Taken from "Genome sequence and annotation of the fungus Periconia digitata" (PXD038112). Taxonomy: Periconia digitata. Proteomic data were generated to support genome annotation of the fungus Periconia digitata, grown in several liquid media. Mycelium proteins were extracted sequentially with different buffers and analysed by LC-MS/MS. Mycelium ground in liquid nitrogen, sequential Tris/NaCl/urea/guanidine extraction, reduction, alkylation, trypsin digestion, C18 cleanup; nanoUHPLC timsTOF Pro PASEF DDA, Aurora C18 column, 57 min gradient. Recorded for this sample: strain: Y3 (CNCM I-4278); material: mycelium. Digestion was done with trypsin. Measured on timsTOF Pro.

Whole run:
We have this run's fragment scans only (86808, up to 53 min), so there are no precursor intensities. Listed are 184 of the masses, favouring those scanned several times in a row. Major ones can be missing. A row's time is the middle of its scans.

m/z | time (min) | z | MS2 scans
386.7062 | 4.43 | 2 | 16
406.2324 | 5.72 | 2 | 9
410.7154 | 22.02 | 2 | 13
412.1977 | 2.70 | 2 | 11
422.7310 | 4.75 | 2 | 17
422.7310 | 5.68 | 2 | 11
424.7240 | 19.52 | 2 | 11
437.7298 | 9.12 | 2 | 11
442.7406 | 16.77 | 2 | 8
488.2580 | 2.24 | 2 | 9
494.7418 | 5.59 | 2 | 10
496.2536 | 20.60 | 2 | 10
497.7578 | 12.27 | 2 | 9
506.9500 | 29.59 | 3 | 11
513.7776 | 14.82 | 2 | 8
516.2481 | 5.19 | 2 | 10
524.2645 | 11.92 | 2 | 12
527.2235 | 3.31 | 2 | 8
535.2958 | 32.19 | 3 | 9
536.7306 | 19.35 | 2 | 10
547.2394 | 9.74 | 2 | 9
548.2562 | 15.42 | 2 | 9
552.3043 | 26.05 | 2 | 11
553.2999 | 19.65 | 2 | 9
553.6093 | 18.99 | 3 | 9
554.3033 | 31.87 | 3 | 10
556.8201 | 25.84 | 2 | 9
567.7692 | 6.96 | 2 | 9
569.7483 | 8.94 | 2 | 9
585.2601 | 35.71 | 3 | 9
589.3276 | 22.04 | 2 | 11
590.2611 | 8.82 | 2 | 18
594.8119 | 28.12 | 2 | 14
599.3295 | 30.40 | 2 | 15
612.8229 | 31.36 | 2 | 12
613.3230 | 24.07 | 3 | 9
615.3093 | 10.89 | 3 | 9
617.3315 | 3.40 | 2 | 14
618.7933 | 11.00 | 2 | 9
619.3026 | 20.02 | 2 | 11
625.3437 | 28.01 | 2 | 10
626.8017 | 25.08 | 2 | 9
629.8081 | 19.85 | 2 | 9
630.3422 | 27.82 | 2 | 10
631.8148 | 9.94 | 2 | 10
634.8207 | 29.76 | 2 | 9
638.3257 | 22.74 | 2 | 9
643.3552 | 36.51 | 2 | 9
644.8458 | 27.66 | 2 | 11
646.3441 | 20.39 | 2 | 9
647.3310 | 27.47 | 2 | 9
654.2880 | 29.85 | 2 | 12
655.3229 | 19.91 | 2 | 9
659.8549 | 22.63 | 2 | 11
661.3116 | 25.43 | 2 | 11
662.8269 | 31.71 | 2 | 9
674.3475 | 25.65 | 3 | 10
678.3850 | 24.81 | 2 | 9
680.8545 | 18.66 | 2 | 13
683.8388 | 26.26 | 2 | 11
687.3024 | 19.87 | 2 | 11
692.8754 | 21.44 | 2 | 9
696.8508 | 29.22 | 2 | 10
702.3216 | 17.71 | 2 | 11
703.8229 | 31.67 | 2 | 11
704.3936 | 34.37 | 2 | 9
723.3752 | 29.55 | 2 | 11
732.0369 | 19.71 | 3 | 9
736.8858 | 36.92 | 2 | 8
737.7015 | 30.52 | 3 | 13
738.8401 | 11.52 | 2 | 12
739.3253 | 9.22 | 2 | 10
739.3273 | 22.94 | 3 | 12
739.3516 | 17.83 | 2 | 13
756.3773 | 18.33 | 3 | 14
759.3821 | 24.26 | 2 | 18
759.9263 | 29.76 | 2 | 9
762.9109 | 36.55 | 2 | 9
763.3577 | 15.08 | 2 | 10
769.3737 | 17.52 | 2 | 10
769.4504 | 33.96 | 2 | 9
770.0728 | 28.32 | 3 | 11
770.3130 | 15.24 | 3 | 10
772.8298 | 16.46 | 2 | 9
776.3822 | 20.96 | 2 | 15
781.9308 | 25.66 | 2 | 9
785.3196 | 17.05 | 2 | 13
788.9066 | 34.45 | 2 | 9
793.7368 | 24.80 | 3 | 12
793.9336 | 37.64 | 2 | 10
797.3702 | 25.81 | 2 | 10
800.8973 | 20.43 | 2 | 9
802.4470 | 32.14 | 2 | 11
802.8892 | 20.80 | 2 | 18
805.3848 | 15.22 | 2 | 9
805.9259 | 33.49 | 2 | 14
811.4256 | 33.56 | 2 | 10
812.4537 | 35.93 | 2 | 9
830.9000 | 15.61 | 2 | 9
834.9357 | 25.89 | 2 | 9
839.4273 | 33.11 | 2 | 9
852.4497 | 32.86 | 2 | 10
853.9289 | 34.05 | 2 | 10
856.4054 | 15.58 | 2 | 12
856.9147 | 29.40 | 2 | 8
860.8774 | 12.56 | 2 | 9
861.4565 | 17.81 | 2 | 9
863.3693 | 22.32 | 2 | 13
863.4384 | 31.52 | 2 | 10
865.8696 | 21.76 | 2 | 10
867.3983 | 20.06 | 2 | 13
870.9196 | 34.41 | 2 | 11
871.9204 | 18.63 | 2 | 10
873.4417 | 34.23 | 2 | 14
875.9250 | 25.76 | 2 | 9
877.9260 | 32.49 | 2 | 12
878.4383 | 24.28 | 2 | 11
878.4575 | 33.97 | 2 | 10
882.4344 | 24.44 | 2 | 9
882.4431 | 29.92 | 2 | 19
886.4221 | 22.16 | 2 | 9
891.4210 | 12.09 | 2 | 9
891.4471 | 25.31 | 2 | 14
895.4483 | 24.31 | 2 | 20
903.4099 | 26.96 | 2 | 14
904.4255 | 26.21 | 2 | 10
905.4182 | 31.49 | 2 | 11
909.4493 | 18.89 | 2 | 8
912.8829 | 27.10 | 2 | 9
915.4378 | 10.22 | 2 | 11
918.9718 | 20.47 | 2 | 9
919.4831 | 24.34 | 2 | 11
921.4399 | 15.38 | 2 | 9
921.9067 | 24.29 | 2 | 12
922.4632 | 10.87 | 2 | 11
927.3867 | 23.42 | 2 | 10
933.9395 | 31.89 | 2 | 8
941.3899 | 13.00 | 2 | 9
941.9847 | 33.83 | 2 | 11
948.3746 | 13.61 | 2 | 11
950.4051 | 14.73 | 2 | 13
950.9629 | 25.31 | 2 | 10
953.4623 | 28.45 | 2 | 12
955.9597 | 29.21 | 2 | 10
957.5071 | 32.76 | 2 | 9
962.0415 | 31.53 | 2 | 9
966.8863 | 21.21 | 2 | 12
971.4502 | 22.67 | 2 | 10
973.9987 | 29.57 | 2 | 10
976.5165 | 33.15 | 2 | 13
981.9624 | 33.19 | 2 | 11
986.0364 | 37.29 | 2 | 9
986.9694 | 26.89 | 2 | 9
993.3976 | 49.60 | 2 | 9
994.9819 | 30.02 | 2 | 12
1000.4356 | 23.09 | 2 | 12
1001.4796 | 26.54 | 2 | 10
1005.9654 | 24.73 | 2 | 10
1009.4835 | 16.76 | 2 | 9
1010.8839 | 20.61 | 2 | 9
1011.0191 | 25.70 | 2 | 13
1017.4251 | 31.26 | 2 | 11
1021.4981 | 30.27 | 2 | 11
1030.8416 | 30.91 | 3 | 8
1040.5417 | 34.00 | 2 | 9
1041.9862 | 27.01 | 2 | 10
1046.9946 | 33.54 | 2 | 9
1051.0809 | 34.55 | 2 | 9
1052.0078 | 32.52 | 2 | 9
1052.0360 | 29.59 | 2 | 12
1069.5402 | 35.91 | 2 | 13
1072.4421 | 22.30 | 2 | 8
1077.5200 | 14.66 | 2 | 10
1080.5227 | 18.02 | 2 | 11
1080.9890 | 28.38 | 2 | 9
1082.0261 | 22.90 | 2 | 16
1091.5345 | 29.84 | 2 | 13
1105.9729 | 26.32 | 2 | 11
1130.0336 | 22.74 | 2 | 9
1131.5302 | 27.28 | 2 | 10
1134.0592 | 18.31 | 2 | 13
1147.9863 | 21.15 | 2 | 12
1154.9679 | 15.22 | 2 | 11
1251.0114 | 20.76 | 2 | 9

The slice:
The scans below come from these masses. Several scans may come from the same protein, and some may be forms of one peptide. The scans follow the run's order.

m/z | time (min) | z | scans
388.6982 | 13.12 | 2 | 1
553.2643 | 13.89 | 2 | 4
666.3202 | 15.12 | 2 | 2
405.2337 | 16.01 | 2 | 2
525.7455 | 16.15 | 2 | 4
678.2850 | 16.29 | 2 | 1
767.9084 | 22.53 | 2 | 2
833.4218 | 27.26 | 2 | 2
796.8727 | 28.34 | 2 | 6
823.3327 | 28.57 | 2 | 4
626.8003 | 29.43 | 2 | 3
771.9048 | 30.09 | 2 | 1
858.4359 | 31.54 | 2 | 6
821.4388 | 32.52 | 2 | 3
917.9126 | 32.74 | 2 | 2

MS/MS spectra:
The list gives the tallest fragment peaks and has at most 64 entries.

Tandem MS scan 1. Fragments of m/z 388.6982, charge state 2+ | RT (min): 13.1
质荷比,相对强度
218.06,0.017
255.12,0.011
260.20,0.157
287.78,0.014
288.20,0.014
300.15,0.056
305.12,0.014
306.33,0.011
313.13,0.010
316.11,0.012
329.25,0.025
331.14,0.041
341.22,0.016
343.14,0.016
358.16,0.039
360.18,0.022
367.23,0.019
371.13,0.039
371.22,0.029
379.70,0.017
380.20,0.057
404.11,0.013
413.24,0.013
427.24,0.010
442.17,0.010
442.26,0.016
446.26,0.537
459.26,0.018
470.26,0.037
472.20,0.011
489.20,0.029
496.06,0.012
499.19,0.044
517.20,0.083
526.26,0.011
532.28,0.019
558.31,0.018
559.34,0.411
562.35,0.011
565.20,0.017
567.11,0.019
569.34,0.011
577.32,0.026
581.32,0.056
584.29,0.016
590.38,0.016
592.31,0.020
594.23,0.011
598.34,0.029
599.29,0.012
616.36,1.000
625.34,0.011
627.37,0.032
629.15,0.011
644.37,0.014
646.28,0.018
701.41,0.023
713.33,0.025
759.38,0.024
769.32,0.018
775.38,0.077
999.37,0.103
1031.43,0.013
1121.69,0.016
Peptide: C(cam)GLGELK
Est. probability: 0.95
From: fumarate hydratase (PDIGIT_LOCUS1546, A0A9W4U513)
Matched peaks:
b2: 218.06
y2: 260.20
int LGE: 300.15
b3-18: 313.13
b3: 331.14
parent-18(2+): 379.70
y4: 446.26
b5-18: 499.19
b5: 517.20
y5: 559.34
y6: 616.36

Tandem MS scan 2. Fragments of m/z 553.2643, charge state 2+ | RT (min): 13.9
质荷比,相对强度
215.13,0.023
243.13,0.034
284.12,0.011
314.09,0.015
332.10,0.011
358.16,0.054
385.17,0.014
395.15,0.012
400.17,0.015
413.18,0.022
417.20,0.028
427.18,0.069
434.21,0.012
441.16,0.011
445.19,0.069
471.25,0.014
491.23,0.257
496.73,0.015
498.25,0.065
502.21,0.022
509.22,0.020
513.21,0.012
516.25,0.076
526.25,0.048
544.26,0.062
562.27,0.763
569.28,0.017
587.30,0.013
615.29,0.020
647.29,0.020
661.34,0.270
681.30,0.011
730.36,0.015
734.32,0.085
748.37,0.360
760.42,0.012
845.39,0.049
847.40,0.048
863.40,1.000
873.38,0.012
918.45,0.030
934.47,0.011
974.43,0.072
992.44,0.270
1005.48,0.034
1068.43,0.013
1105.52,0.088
Peptide: LEDSVAGC(cam)VR
Est. probability: 0.99
From: Uncharacterized protein (PDIGIT_LOCUS1688, A0A9W4U5R1)
Matched peaks:
int EDS-18: 314.09
int EDS: 332.10
b3: 358.16
a4: 417.20
b4-18: 427.18
y3: 434.21
b4: 445.19
y4: 491.23
y9(2+): 496.73
b5-18: 526.25
b5: 544.26
y5: 562.27
a6: 587.30
b6: 615.29
y6: 661.34
y7-18: 730.36
y7: 748.37
y8-18: 845.39
y8: 863.40
y9-18: 974.43
y9: 992.44
parent: 1105.52

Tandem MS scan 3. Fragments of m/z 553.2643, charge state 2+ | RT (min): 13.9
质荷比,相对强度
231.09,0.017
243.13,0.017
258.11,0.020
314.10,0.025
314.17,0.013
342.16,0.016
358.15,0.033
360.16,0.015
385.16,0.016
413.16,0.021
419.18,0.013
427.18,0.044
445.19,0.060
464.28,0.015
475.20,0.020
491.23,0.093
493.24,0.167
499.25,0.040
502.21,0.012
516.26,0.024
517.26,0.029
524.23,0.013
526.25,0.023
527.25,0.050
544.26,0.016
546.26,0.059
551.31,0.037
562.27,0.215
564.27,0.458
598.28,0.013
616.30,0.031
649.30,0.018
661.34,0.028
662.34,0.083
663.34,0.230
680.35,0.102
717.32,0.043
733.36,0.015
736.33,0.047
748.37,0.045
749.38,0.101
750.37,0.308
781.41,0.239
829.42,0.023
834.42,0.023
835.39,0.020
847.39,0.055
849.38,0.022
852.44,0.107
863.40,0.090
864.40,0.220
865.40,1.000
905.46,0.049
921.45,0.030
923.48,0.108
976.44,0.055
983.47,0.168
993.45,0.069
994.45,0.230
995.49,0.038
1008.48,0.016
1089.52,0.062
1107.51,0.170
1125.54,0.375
The same precursor as scan 2 and at about the same time. The peaks in common include scan 2's b3, b4, b5, y4, y5, y6, y7 and y8.
Peptide: LEDSVAGC(cam)VR
Est. probability: 0.90
From: Uncharacterized protein (PDIGIT_LOCUS1688, A0A9W4U5R1)
Matched peaks:
b2: 243.13
b3: 358.15
b4-18: 427.18
b4: 445.19
y4: 491.23
a5: 516.26
b5-18: 526.25
b5: 544.26
y5: 562.27
y6: 661.34
y7: 748.37
y8: 863.40

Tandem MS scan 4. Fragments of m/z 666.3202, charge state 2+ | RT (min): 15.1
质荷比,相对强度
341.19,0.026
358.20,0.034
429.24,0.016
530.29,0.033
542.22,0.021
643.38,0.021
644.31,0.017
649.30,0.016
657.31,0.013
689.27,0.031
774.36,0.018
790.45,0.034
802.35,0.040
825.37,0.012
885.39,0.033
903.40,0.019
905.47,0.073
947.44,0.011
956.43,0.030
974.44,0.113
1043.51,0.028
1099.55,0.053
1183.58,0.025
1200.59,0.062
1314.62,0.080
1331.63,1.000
Peptide: MTGHDFITAPNK
Est. probability: 0.99
From: fumarate hydratase (PDIGIT_LOCUS1546, A0A9W4U513)
Matched peaks:
y3: 358.20
y4: 429.24
y5: 530.29
y6: 643.38
parent-18(2+): 657.31
b6: 689.27
y7: 790.45
b7: 802.35
b8-18: 885.39
b8: 903.40
y8: 905.47
b9-18: 956.43
b9: 974.44
y10: 1099.55
y11-17: 1183.58
y11: 1200.59
parent: 1331.63

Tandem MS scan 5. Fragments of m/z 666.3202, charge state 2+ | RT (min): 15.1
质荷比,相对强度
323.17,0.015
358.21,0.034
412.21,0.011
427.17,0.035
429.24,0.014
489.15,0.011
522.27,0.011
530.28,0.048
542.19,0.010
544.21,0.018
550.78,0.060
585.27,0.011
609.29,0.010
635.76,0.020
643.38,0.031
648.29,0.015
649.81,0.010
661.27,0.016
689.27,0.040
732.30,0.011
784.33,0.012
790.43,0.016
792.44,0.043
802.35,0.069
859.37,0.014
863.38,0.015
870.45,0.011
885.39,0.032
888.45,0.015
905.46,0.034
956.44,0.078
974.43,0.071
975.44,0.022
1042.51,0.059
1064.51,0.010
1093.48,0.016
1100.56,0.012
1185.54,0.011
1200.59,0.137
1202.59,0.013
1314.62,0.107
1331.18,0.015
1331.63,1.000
The same precursor as scan 4 and at about the same time. The peaks in common include that scan's b9, y3, y4, y5, y6, y7, y8 and y11.
Peptide: MTGHDFITAPNK
Est. probability: 0.99
From: fumarate hydratase (PDIGIT_LOCUS1546, A0A9W4U513)
Matched peaks:
y3: 358.21
y4-17: 412.21
b4: 427.17
y4: 429.24
y5: 530.28
b5: 542.19
y6: 643.38
b6: 689.27
b7-18: 784.33
y7: 790.43
b7: 802.35
b8-18: 885.39
y8-17: 888.45
y8: 905.46
b9-18: 956.44
b9: 974.43
y9: 1042.51
b11: 1185.54
y11: 1200.59
parent: 1331.63

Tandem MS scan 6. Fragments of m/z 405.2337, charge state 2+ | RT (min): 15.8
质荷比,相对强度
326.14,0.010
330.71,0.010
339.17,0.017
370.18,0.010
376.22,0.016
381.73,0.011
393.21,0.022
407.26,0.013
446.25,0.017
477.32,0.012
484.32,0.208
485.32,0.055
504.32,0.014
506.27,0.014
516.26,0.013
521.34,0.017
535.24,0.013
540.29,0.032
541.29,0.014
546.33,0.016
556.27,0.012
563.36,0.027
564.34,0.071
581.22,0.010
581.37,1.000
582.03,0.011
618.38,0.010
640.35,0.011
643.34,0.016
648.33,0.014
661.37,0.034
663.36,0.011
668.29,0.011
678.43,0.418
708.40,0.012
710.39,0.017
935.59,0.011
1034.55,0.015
Peptide: MPPPIVR
Est. probability: 0.75
From: fumarate hydratase (PDIGIT_LOCUS1546, A0A9W4U513), if the peptide is right
Matched peaks:
y4: 484.32
int PPPIV: 504.32
y5: 581.37
y6: 678.43

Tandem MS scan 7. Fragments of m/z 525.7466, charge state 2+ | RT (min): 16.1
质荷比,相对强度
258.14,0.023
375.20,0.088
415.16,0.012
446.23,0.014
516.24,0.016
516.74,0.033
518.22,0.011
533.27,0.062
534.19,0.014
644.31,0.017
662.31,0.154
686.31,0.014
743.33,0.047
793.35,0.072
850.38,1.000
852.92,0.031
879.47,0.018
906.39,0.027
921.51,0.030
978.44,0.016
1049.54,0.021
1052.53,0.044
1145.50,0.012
Peptide: SIGMESAPMK
Est. probability: 0.99
From: Uncharacterized protein (PDIGIT_LOCUS1688, A0A9W4U5R1)
Matched peaks:
b3: 258.14
y3: 375.20
y4: 446.23
y5-17: 516.24
parent-18(2+): 516.74
b5: 518.22
y5: 533.27
y6-18: 644.31
y6: 662.31
y7: 793.35
y8: 850.38

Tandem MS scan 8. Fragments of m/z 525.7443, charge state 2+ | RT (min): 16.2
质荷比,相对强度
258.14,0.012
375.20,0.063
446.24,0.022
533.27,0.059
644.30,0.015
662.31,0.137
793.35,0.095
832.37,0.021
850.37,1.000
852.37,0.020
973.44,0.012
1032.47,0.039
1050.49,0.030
Same precursor as scan 7 and at about the same time. The peaks in common include that scan's b3, y3, y4, y5, y6, y7 and y8.
Peptide: SIGMESAPMK
Est. probability: 0.99
From: Uncharacterized protein (PDIGIT_LOCUS1688, A0A9W4U5R1)
Matched peaks:
b3: 258.14
y3: 375.20
y4: 446.24
y5: 533.27
y6-18: 644.30
y6: 662.31
y7: 793.35
y8-18: 832.37
y8: 850.37
parent: 1050.49

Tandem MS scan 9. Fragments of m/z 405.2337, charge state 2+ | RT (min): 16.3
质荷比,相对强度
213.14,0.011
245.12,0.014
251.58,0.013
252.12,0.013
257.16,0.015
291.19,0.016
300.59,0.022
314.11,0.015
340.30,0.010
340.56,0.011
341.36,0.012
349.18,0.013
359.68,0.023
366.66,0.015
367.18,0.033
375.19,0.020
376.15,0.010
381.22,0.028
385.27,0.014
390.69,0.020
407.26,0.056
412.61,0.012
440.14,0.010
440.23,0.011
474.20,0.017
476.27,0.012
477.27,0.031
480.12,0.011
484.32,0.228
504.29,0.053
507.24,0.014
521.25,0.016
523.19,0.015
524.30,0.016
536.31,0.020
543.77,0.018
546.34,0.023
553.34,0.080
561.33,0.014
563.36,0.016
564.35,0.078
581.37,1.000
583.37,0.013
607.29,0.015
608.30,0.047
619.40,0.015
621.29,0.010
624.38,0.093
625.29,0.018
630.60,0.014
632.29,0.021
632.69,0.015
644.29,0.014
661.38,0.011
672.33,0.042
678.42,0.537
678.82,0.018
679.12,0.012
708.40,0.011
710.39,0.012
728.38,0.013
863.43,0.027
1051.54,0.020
Peptide: MPPPIVR
Est. probability: 0.80
From: fumarate hydratase (PDIGIT_LOCUS1546, A0A9W4U513), if the peptide is right
Matched peaks:
y2-17: 257.16
y5(2+): 291.19
y4: 484.32
y5-17: 564.35
y5: 581.37
y6: 678.42

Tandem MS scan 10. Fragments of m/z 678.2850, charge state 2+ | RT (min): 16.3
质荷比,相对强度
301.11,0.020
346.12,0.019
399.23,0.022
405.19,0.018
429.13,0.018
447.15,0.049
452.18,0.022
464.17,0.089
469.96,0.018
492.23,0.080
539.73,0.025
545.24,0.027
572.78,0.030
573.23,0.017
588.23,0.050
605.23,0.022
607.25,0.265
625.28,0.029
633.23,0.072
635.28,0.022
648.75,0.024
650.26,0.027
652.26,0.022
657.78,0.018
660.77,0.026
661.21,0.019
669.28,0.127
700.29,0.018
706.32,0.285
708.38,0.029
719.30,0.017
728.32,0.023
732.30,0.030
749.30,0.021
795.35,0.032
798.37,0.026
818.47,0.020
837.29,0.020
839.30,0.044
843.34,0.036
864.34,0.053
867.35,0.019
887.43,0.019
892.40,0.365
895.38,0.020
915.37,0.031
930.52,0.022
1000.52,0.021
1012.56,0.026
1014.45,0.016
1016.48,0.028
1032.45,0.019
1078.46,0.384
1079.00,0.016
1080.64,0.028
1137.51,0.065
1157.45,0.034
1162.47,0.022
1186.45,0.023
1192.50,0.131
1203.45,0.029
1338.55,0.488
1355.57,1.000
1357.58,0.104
Peptide: YNGEWVDSEEK
Est. probability: 0.99
From: Uncharacterized protein (PDIGIT_LOCUS1688, A0A9W4U5R1)
Matched peaks:
int NGE: 301.11
y3: 405.19
b4-17: 447.15
b4: 464.17
y4: 492.23
y9(2+): 539.73
y5: 607.25
b5-17: 633.23
b5: 650.26
parent-18(2+): 669.28
y6: 706.32
b6-17: 732.30
b7: 864.34
y7: 892.40
y9: 1078.46
y10: 1192.50
parent: 1355.57

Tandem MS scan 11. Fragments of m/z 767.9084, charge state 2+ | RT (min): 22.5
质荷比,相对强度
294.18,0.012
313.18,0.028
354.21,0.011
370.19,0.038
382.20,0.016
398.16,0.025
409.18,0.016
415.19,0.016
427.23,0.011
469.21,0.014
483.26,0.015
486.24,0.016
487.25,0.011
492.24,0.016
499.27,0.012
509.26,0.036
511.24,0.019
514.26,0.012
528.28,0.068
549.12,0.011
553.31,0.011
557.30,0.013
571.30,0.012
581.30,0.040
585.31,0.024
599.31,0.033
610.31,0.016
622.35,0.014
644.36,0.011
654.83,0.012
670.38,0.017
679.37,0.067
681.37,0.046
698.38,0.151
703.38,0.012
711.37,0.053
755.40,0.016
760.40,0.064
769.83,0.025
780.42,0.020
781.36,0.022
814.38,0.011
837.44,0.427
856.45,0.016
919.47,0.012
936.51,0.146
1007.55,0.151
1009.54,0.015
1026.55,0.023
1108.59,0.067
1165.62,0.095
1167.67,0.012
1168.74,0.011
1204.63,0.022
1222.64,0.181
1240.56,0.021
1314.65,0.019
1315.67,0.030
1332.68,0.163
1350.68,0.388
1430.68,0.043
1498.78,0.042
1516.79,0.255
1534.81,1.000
Peptide: LAQGGTAVGTGINTFK
Est. probability: 0.99
From: fumarate hydratase (PDIGIT_LOCUS1546, A0A9W4U513)
Matched peaks:
y2: 294.18
b3: 313.18
b5: 427.23
y4-17: 492.24
y4: 509.26
b6-17: 511.24
b6: 528.28
b7-18: 581.30
b7: 599.31
y5: 622.35
y6: 679.37
b8-17: 681.37
b8: 698.38
y15(2+): 711.37
b9: 755.40
y7: 780.42
y8: 837.44
b10: 856.45
y9-17: 919.47
y9: 936.51
y10: 1007.55
b12-17: 1009.54
b12: 1026.55
y11: 1108.59
y12: 1165.62
y13-18: 1204.63
y13: 1222.64
y14-18: 1332.68
y14: 1350.68
parent: 1534.81

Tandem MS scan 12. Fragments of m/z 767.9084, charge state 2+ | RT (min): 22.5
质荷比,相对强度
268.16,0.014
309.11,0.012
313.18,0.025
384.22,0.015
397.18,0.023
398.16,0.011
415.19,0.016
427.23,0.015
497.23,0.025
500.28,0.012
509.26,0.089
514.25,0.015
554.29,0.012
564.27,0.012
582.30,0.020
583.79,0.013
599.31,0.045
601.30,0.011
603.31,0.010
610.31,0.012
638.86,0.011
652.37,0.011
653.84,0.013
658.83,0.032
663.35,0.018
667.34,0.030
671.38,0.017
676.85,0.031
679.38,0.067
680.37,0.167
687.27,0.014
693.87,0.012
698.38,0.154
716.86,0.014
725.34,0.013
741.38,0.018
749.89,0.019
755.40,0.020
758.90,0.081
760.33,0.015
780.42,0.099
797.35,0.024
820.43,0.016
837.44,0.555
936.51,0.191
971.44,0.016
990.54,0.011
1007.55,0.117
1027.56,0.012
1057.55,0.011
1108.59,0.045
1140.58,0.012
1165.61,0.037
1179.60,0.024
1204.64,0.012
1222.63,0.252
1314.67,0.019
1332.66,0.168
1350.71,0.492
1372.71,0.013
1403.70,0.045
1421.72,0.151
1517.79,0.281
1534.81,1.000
The same precursor as scan 11 and at about the same time. Shared peaks include that scan's y7, y8, y9, y10, y11, y12, y13 and y14.
Peptide: LAQGGTAVGTGINTFK
Est. probability: 0.99
From: fumarate hydratase (PDIGIT_LOCUS1546, A0A9W4U513)
Matched peaks:
b3: 313.18
b5: 427.23
y4: 509.26
b7: 599.31
y13-17(2+): 603.31
y14-17(2+): 667.34
y6: 679.38
b8-18: 680.37
b8: 698.38
b9: 755.40
parent-18(2+): 758.90
y7: 780.42
y8-17: 820.43
y8: 837.44
y9: 936.51
y10-17: 990.54
y10: 1007.55
y11: 1108.59
b13: 1140.58
y12: 1165.61
y13-18: 1204.64
y13: 1222.63
y14-18: 1332.66
y14: 1350.71
y15-18: 1403.70
y15: 1421.72
parent: 1534.81

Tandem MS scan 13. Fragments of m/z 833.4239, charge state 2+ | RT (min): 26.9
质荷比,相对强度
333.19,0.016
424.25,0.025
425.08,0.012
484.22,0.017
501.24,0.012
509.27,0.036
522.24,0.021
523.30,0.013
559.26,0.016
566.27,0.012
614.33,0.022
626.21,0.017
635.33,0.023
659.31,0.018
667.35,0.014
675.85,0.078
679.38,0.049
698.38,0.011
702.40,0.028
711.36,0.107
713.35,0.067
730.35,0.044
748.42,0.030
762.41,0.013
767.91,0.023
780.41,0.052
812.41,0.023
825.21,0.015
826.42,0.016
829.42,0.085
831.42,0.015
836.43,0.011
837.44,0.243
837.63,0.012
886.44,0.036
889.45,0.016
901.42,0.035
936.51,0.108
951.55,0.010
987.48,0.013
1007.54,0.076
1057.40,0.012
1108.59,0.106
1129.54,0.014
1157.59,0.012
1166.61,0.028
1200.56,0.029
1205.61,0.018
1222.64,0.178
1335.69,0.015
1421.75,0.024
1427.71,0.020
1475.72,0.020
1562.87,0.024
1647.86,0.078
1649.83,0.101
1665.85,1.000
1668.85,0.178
Relative to scan 11, the neutral mass is about 131.03 Da heavier. Shared peaks include that scan's y6, y7, y8, y9, y10, y11, y13 and y15(2+). Shifted by that mass: that scan's b6 to 659.31 (b7 here), b7 to 730.35 (b8 here), b8 to 829.42 (b9 here), b9 to 886.44 (b10 here), b10 to 987.48 (b11 here).
Peptide: MLAQGGTAVGTGINTFK
Est. probability: 0.99
From: fumarate hydratase (PDIGIT_LOCUS1546, A0A9W4U513)
Matched peaks:
b5-17: 484.22
b5: 501.24
y4: 509.27
b7: 659.31
y14(2+): 675.85
y6: 679.38
y15(2+): 711.36
b8: 730.35
y7-18: 762.41
y16(2+): 767.91
y7: 780.41
b9-17: 812.41
b9: 829.42
y8: 837.44
b10: 886.44
y9: 936.51
b11: 987.48
y10: 1007.54
y11: 1108.59
b13: 1157.59
y13-17: 1205.61
y13: 1222.64
parent: 1665.85

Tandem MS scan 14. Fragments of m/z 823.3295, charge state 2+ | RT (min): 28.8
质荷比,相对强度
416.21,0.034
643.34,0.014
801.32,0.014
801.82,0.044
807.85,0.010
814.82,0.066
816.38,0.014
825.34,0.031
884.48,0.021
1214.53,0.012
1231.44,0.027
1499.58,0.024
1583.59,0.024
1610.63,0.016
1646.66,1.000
Peptide: TESDAFGEIQVPGDK, carrying an iron(III) ion in place of three protons (+52.911 Da) at an undetermined site
Est. probability: 0.40
From: fumarate hydratase (PDIGIT_LOCUS1546, A0A9W4U513), if the peptide is right
Matched peaks:
y4: 416.21
y6: 643.34
parent-17(2+): 814.82
b14: 1499.58

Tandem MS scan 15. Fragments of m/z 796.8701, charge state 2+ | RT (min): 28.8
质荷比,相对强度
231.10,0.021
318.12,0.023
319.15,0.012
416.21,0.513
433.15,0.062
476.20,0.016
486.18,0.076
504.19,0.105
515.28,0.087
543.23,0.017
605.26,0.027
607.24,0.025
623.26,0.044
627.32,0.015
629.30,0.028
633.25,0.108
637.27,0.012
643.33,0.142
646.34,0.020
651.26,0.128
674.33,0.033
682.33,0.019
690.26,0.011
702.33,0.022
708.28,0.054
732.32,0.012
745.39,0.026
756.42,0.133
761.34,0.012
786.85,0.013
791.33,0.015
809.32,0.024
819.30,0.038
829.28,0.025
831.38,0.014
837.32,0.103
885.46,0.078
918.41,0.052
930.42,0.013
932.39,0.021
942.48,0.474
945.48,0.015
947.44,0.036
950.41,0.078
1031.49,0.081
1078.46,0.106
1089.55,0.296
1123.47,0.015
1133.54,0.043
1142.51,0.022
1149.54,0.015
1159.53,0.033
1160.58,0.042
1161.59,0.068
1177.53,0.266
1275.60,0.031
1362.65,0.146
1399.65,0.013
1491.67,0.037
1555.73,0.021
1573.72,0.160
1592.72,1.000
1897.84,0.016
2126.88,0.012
Peptide: TESDAFGEIQVPGDK
Est. probability: 0.99
From: fumarate hydratase (PDIGIT_LOCUS1546, A0A9W4U513)
Matched peaks:
b2: 231.10
y4: 416.21
b4: 433.15
a5: 476.20
b5-18: 486.18
b5: 504.19
y5: 515.28
a6: 623.26
y12-18(2+): 629.30
b6-18: 633.25
y6: 643.33
b6: 651.26
b7-18: 690.26
b7: 708.28
y7: 756.42
a8: 809.32
b8-18: 819.30
b8: 837.32
y8: 885.46
b9-18: 932.39
y9: 942.48
b9: 950.41
b10: 1078.46
y10: 1089.55
a11: 1149.54
b11-18: 1159.53
y11: 1160.58
b11: 1177.53
y12: 1275.60
y13: 1362.65
y14: 1491.67
parent: 1592.72

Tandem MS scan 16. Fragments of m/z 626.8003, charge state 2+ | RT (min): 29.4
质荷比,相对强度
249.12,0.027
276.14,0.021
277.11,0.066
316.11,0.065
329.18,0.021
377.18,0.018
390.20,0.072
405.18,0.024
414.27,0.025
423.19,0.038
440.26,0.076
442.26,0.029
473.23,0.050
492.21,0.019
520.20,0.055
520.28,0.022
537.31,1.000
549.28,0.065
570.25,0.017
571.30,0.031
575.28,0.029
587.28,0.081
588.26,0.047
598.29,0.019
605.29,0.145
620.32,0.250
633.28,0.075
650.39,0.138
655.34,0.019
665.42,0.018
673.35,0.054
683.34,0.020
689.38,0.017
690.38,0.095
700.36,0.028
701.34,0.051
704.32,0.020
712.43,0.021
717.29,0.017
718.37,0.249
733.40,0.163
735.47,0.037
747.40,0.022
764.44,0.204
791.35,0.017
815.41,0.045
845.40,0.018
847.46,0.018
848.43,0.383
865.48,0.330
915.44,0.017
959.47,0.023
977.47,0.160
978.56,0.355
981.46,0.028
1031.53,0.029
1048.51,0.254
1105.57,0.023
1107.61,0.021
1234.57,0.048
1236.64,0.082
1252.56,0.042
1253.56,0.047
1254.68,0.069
Peptide: GFAEDIASEVSK
Est. probability: 0.99
From: fumarate hydratase (PDIGIT_LOCUS1546, A0A9W4U513)
Matched peaks:
b3: 276.14
a4: 377.18
b4: 405.18
b5: 520.20
y5: 549.28
y11(2+): 598.29
a6: 605.29
y6: 620.32
b6: 633.28
b7: 704.32
y7: 733.40
b8: 791.35
y8: 848.43
y9-18: 959.47
y9: 977.47
y10: 1048.51

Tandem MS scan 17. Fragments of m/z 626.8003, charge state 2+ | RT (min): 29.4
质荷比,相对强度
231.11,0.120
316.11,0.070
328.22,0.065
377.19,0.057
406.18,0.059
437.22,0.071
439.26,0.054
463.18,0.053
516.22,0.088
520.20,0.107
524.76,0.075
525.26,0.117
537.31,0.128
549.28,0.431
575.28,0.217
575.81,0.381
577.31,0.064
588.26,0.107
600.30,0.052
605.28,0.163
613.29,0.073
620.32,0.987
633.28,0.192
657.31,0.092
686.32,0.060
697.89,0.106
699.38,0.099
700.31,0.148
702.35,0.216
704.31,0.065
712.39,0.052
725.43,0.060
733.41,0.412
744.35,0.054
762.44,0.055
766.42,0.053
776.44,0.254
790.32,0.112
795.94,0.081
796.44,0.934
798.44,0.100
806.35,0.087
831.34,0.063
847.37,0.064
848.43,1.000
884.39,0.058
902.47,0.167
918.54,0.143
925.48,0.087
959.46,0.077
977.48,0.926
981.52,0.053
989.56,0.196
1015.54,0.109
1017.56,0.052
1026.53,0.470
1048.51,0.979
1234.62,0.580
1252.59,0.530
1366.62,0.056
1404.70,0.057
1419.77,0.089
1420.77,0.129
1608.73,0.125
The same precursor as scan 16 and at about the same time. Recurring here: that scan's b6, b7, y5, y6, y7, y8, y9 and y10.
Peptide: GFAEDIASEVSK
Est. probability: 0.99
From: fumarate hydratase (PDIGIT_LOCUS1546, A0A9W4U513)
Matched peaks:
int AED: 316.11
int FAED: 463.18
b5: 520.20
y10(2+): 524.76
y5: 549.28
a6: 605.28
y6: 620.32
b6: 633.28
b7-18: 686.32
b7: 704.31
y7: 733.41
y8: 848.43
y9-18: 959.46
y9: 977.48
y10: 1048.51
parent: 1252.59

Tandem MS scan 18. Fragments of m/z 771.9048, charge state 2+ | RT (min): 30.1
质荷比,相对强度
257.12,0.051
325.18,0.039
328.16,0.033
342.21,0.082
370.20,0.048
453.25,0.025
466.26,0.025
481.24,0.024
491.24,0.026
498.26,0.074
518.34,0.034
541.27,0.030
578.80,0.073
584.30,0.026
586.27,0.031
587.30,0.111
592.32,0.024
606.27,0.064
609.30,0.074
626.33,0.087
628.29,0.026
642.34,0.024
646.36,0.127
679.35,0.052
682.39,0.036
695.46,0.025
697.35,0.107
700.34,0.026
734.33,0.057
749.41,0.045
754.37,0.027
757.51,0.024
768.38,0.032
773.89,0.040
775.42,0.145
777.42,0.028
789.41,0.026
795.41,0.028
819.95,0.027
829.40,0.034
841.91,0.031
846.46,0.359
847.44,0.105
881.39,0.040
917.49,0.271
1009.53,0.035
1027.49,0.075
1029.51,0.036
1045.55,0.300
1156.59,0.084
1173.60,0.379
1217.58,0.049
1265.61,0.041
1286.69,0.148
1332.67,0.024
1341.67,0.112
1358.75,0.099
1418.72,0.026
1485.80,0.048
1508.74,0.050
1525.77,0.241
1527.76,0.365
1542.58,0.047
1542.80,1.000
Peptide: GQAIQQAAEEVASLK
Est. probability: 0.99
From: fumarate hydratase (PDIGIT_LOCUS1546, A0A9W4U513)
Matched peaks:
b3: 257.12
a4: 342.21
b4: 370.20
b5-17: 481.24
b5: 498.26
y11-17(2+): 578.80
y11(2+): 587.30
b6-17: 609.30
b6: 626.33
b7-18: 679.35
y7: 775.42
y8: 846.46
y9: 917.49
y10: 1045.55
y11-17: 1156.59
y11: 1173.60
b13-18: 1265.61
y12: 1286.69
y14: 1485.80
parent: 1542.80

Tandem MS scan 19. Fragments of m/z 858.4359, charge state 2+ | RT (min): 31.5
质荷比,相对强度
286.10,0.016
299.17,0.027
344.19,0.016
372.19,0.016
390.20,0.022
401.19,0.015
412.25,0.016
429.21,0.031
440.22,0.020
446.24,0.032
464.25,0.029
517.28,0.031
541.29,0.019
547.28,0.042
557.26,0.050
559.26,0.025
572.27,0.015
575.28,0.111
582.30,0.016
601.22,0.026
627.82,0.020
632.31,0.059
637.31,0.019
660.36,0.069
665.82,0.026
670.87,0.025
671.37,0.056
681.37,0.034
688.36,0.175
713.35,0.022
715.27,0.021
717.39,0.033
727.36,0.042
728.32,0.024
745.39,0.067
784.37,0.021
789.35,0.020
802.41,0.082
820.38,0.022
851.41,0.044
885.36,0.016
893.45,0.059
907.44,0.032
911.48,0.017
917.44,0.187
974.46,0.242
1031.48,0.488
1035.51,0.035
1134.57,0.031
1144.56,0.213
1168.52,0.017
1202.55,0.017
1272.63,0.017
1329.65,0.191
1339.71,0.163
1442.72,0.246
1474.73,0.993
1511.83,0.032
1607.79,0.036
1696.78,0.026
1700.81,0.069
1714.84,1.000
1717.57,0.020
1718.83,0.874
Peptide: LQPGWVQTDMGTLAAK
Est. probability: 0.25
From: Uncharacterized protein (PDIGIT_LOCUS1688, A0A9W4U5R1), if the peptide is right
Matched peaks:
b5: 582.30
b6: 681.37
b8-17: 893.45
y9: 907.44
y10: 1035.51
y11: 1134.57
y14: 1474.73

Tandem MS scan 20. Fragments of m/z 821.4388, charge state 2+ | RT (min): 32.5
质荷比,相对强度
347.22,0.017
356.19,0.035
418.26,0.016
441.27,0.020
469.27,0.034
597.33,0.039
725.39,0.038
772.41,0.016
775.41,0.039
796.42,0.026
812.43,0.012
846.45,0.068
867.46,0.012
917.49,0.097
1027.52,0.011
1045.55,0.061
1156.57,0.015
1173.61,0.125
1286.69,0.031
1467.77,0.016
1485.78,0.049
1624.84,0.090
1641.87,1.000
Against scan 18, the neutral mass is about 99.07 Da heavier. Shared peaks include that scan's y7, y8, y9, y10, y11, y12 and y14. Shifted by that mass: that scan's b3 to 356.19 (b4 here), b4 to 469.27 (b5 here), b5 to 597.33 (b6 here), b6 to 725.39 (b7 here).
Peptide: VGQAIQQAAEEVASLK
Est. probability: 0.99
From: fumarate hydratase (PDIGIT_LOCUS1546, A0A9W4U513)
Matched peaks:
y3: 347.22
b4: 356.19
y4: 418.26
b5: 469.27
b6: 597.33
b7: 725.39
y7: 775.41
b8: 796.42
parent-18(2+): 812.43
y8: 846.45
b9: 867.46
y9: 917.49
y10-18: 1027.52
y10: 1045.55
y11-17: 1156.57
y11: 1173.61
y12: 1286.69
y14-18: 1467.77
y14: 1485.78
parent: 1641.87

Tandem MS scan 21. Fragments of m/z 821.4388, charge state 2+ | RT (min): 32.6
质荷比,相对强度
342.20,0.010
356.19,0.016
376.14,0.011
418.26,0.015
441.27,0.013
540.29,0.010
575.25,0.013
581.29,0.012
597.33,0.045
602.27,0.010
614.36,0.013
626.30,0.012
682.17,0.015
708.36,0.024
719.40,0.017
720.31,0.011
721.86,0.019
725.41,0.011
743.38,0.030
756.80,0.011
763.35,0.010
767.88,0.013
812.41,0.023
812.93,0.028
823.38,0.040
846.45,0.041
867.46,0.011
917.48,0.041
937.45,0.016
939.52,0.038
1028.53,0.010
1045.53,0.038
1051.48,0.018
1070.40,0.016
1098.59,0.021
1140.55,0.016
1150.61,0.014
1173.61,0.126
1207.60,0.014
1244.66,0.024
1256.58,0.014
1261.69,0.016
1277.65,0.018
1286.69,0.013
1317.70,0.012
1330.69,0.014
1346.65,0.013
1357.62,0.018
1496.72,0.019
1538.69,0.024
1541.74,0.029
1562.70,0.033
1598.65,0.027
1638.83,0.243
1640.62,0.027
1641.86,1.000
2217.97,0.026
The same precursor as scan 20 and at about the same time. Recurring here: that scan's b6, b9, y4, y8, y9, y10, y11 and y12.
Peptide: VGQAIQQAAEEVASLK
Est. probability: 0.90
From: fumarate hydratase (PDIGIT_LOCUS1546, A0A9W4U513)
Matched peaks:
b4: 356.19
y4: 418.26
b6: 597.33
b7-17: 708.36
y14(2+): 743.38
parent-17(2+): 812.93
y8: 846.45
b9: 867.46
y9: 917.48
y10: 1045.53
y11: 1173.61
b12-17: 1207.60
b13-18: 1277.65
y12: 1286.69
parent: 1641.86

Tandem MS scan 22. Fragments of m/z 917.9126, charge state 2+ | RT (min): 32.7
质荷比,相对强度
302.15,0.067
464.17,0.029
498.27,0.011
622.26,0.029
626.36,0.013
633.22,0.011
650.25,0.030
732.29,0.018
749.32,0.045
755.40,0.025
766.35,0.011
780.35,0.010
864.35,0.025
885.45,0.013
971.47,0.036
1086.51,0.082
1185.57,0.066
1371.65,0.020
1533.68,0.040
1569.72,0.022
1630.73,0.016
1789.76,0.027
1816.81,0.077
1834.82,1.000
Compared with scan 10, this peptide measures about 479.26 Da heavier. Shared peaks include scan 10's b4, b5 and b7. Moved by the same mass: that scan's y4 to 971.47 (y8 here), y5 to 1086.51 (y9 here), y6 to 1185.57 (y10 here), y7 to 1371.65 (y11 here).
Peptide: YNGEWVDSEEKPVPW
Est. probability: 0.99
From: Uncharacterized protein (PDIGIT_LOCUS1688, A0A9W4U5R1)
Matched peaks:
y2: 302.15
b4: 464.17
y4: 498.27
a5: 622.26
y5: 626.36
b5-17: 633.22
b5: 650.25
b6-17: 732.29
b6: 749.32
y6: 755.40
b7: 864.35
y8: 971.47
y9: 1086.51
y10: 1185.57
y11: 1371.65
b13: 1533.68
b14: 1630.73
parent: 1834.82

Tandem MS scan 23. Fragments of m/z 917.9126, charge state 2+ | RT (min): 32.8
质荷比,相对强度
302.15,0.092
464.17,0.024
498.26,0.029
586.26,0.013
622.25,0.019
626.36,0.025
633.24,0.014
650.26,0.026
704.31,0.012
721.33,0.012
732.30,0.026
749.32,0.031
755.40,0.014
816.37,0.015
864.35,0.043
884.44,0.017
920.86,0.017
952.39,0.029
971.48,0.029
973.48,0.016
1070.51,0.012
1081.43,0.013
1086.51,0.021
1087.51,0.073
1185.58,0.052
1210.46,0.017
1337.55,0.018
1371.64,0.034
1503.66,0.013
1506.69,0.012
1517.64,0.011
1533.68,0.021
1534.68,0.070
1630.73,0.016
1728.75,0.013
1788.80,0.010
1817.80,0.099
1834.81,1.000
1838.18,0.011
The same precursor as scan 22 and at about the same time. Recurring here: that scan's y2, y4, y5, y6, y8, y9, y10 and y11.
Peptide: YNGEWVDSEEKPVPW
Est. probability: 0.99
From: Uncharacterized protein (PDIGIT_LOCUS1688, A0A9W4U5R1)
Matched peaks:
y2: 302.15
b4: 464.17
y4: 498.26
a5: 622.25
y5: 626.36
b5-17: 633.24
b5: 650.26
a6: 721.33
b6-17: 732.30
b6: 749.32
y6: 755.40
b7: 864.35
y7: 884.44
y8: 971.48
y9: 1086.51
y10: 1185.58
b11: 1337.55
y11: 1371.64
b13: 1533.68
b14: 1630.73
parent: 1834.81

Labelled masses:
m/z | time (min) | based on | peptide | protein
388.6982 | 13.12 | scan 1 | C(cam)GLGELK | fumarate hydratase (A0A9W4U513)
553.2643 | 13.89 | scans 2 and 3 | LEDSVAGC(cam)VR | Uncharacterized protein (A0A9W4U5R1)
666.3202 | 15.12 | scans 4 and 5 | MTGHDFITAPNK | fumarate hydratase (A0A9W4U513)
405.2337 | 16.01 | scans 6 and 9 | MPPPIVR (uncertain) | fumarate hydratase (A0A9W4U513), if the peptide is right
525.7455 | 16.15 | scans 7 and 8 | SIGMESAPMK | Uncharacterized protein (A0A9W4U5R1)
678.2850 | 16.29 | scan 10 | YNGEWVDSEEK | Uncharacterized protein (A0A9W4U5R1)
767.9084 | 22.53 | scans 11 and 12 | LAQGGTAVGTGINTFK | fumarate hydratase (A0A9W4U513)
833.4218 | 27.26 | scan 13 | MLAQGGTAVGTGINTFK | fumarate hydratase (A0A9W4U513)
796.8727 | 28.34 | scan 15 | TESDAFGEIQVPGDK | fumarate hydratase (A0A9W4U513)
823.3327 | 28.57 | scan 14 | TESDAFGEIQVPGDK with an iron(III) ion in place of three protons (+52.911 Da); the site is not settled (only a guess) | fumarate hydratase (A0A9W4U513), if the peptide is right
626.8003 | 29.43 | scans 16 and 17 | GFAEDIASEVSK | fumarate hydratase (A0A9W4U513)
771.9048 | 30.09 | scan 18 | GQAIQQAAEEVASLK | fumarate hydratase (A0A9W4U513)
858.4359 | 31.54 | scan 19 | LQPGWVQTDMGTLAAK (only a guess) | Uncharacterized protein (A0A9W4U5R1), if the peptide is right
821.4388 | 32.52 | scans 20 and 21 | VGQAIQQAAEEVASLK | fumarate hydratase (A0A9W4U513)
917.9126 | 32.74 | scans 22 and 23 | YNGEWVDSEEKPVPW | Uncharacterized protein (A0A9W4U5R1)

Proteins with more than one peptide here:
- Scans 1, 4, 5, 11, 12, 13, 15, 16, 17, 18, 20 and 21: 8 peptides of fumarate hydratase (PDIGIT_LOCUS1546, A0A9W4U513). These scans cover residues 82-96, 146-161, 301-341 and 381-387 of its 543 residues. Scans 6, 9 and 14 may belong here too.
- Scans 2, 3, 7, 8, 10, 22 and 23: 4 peptides of Uncharacterized protein (PDIGIT_LOCUS1688, A0A9W4U5R1). These scans cover residues 204-223 and 233-247 of its 247 residues. Scan 19 may belong here too.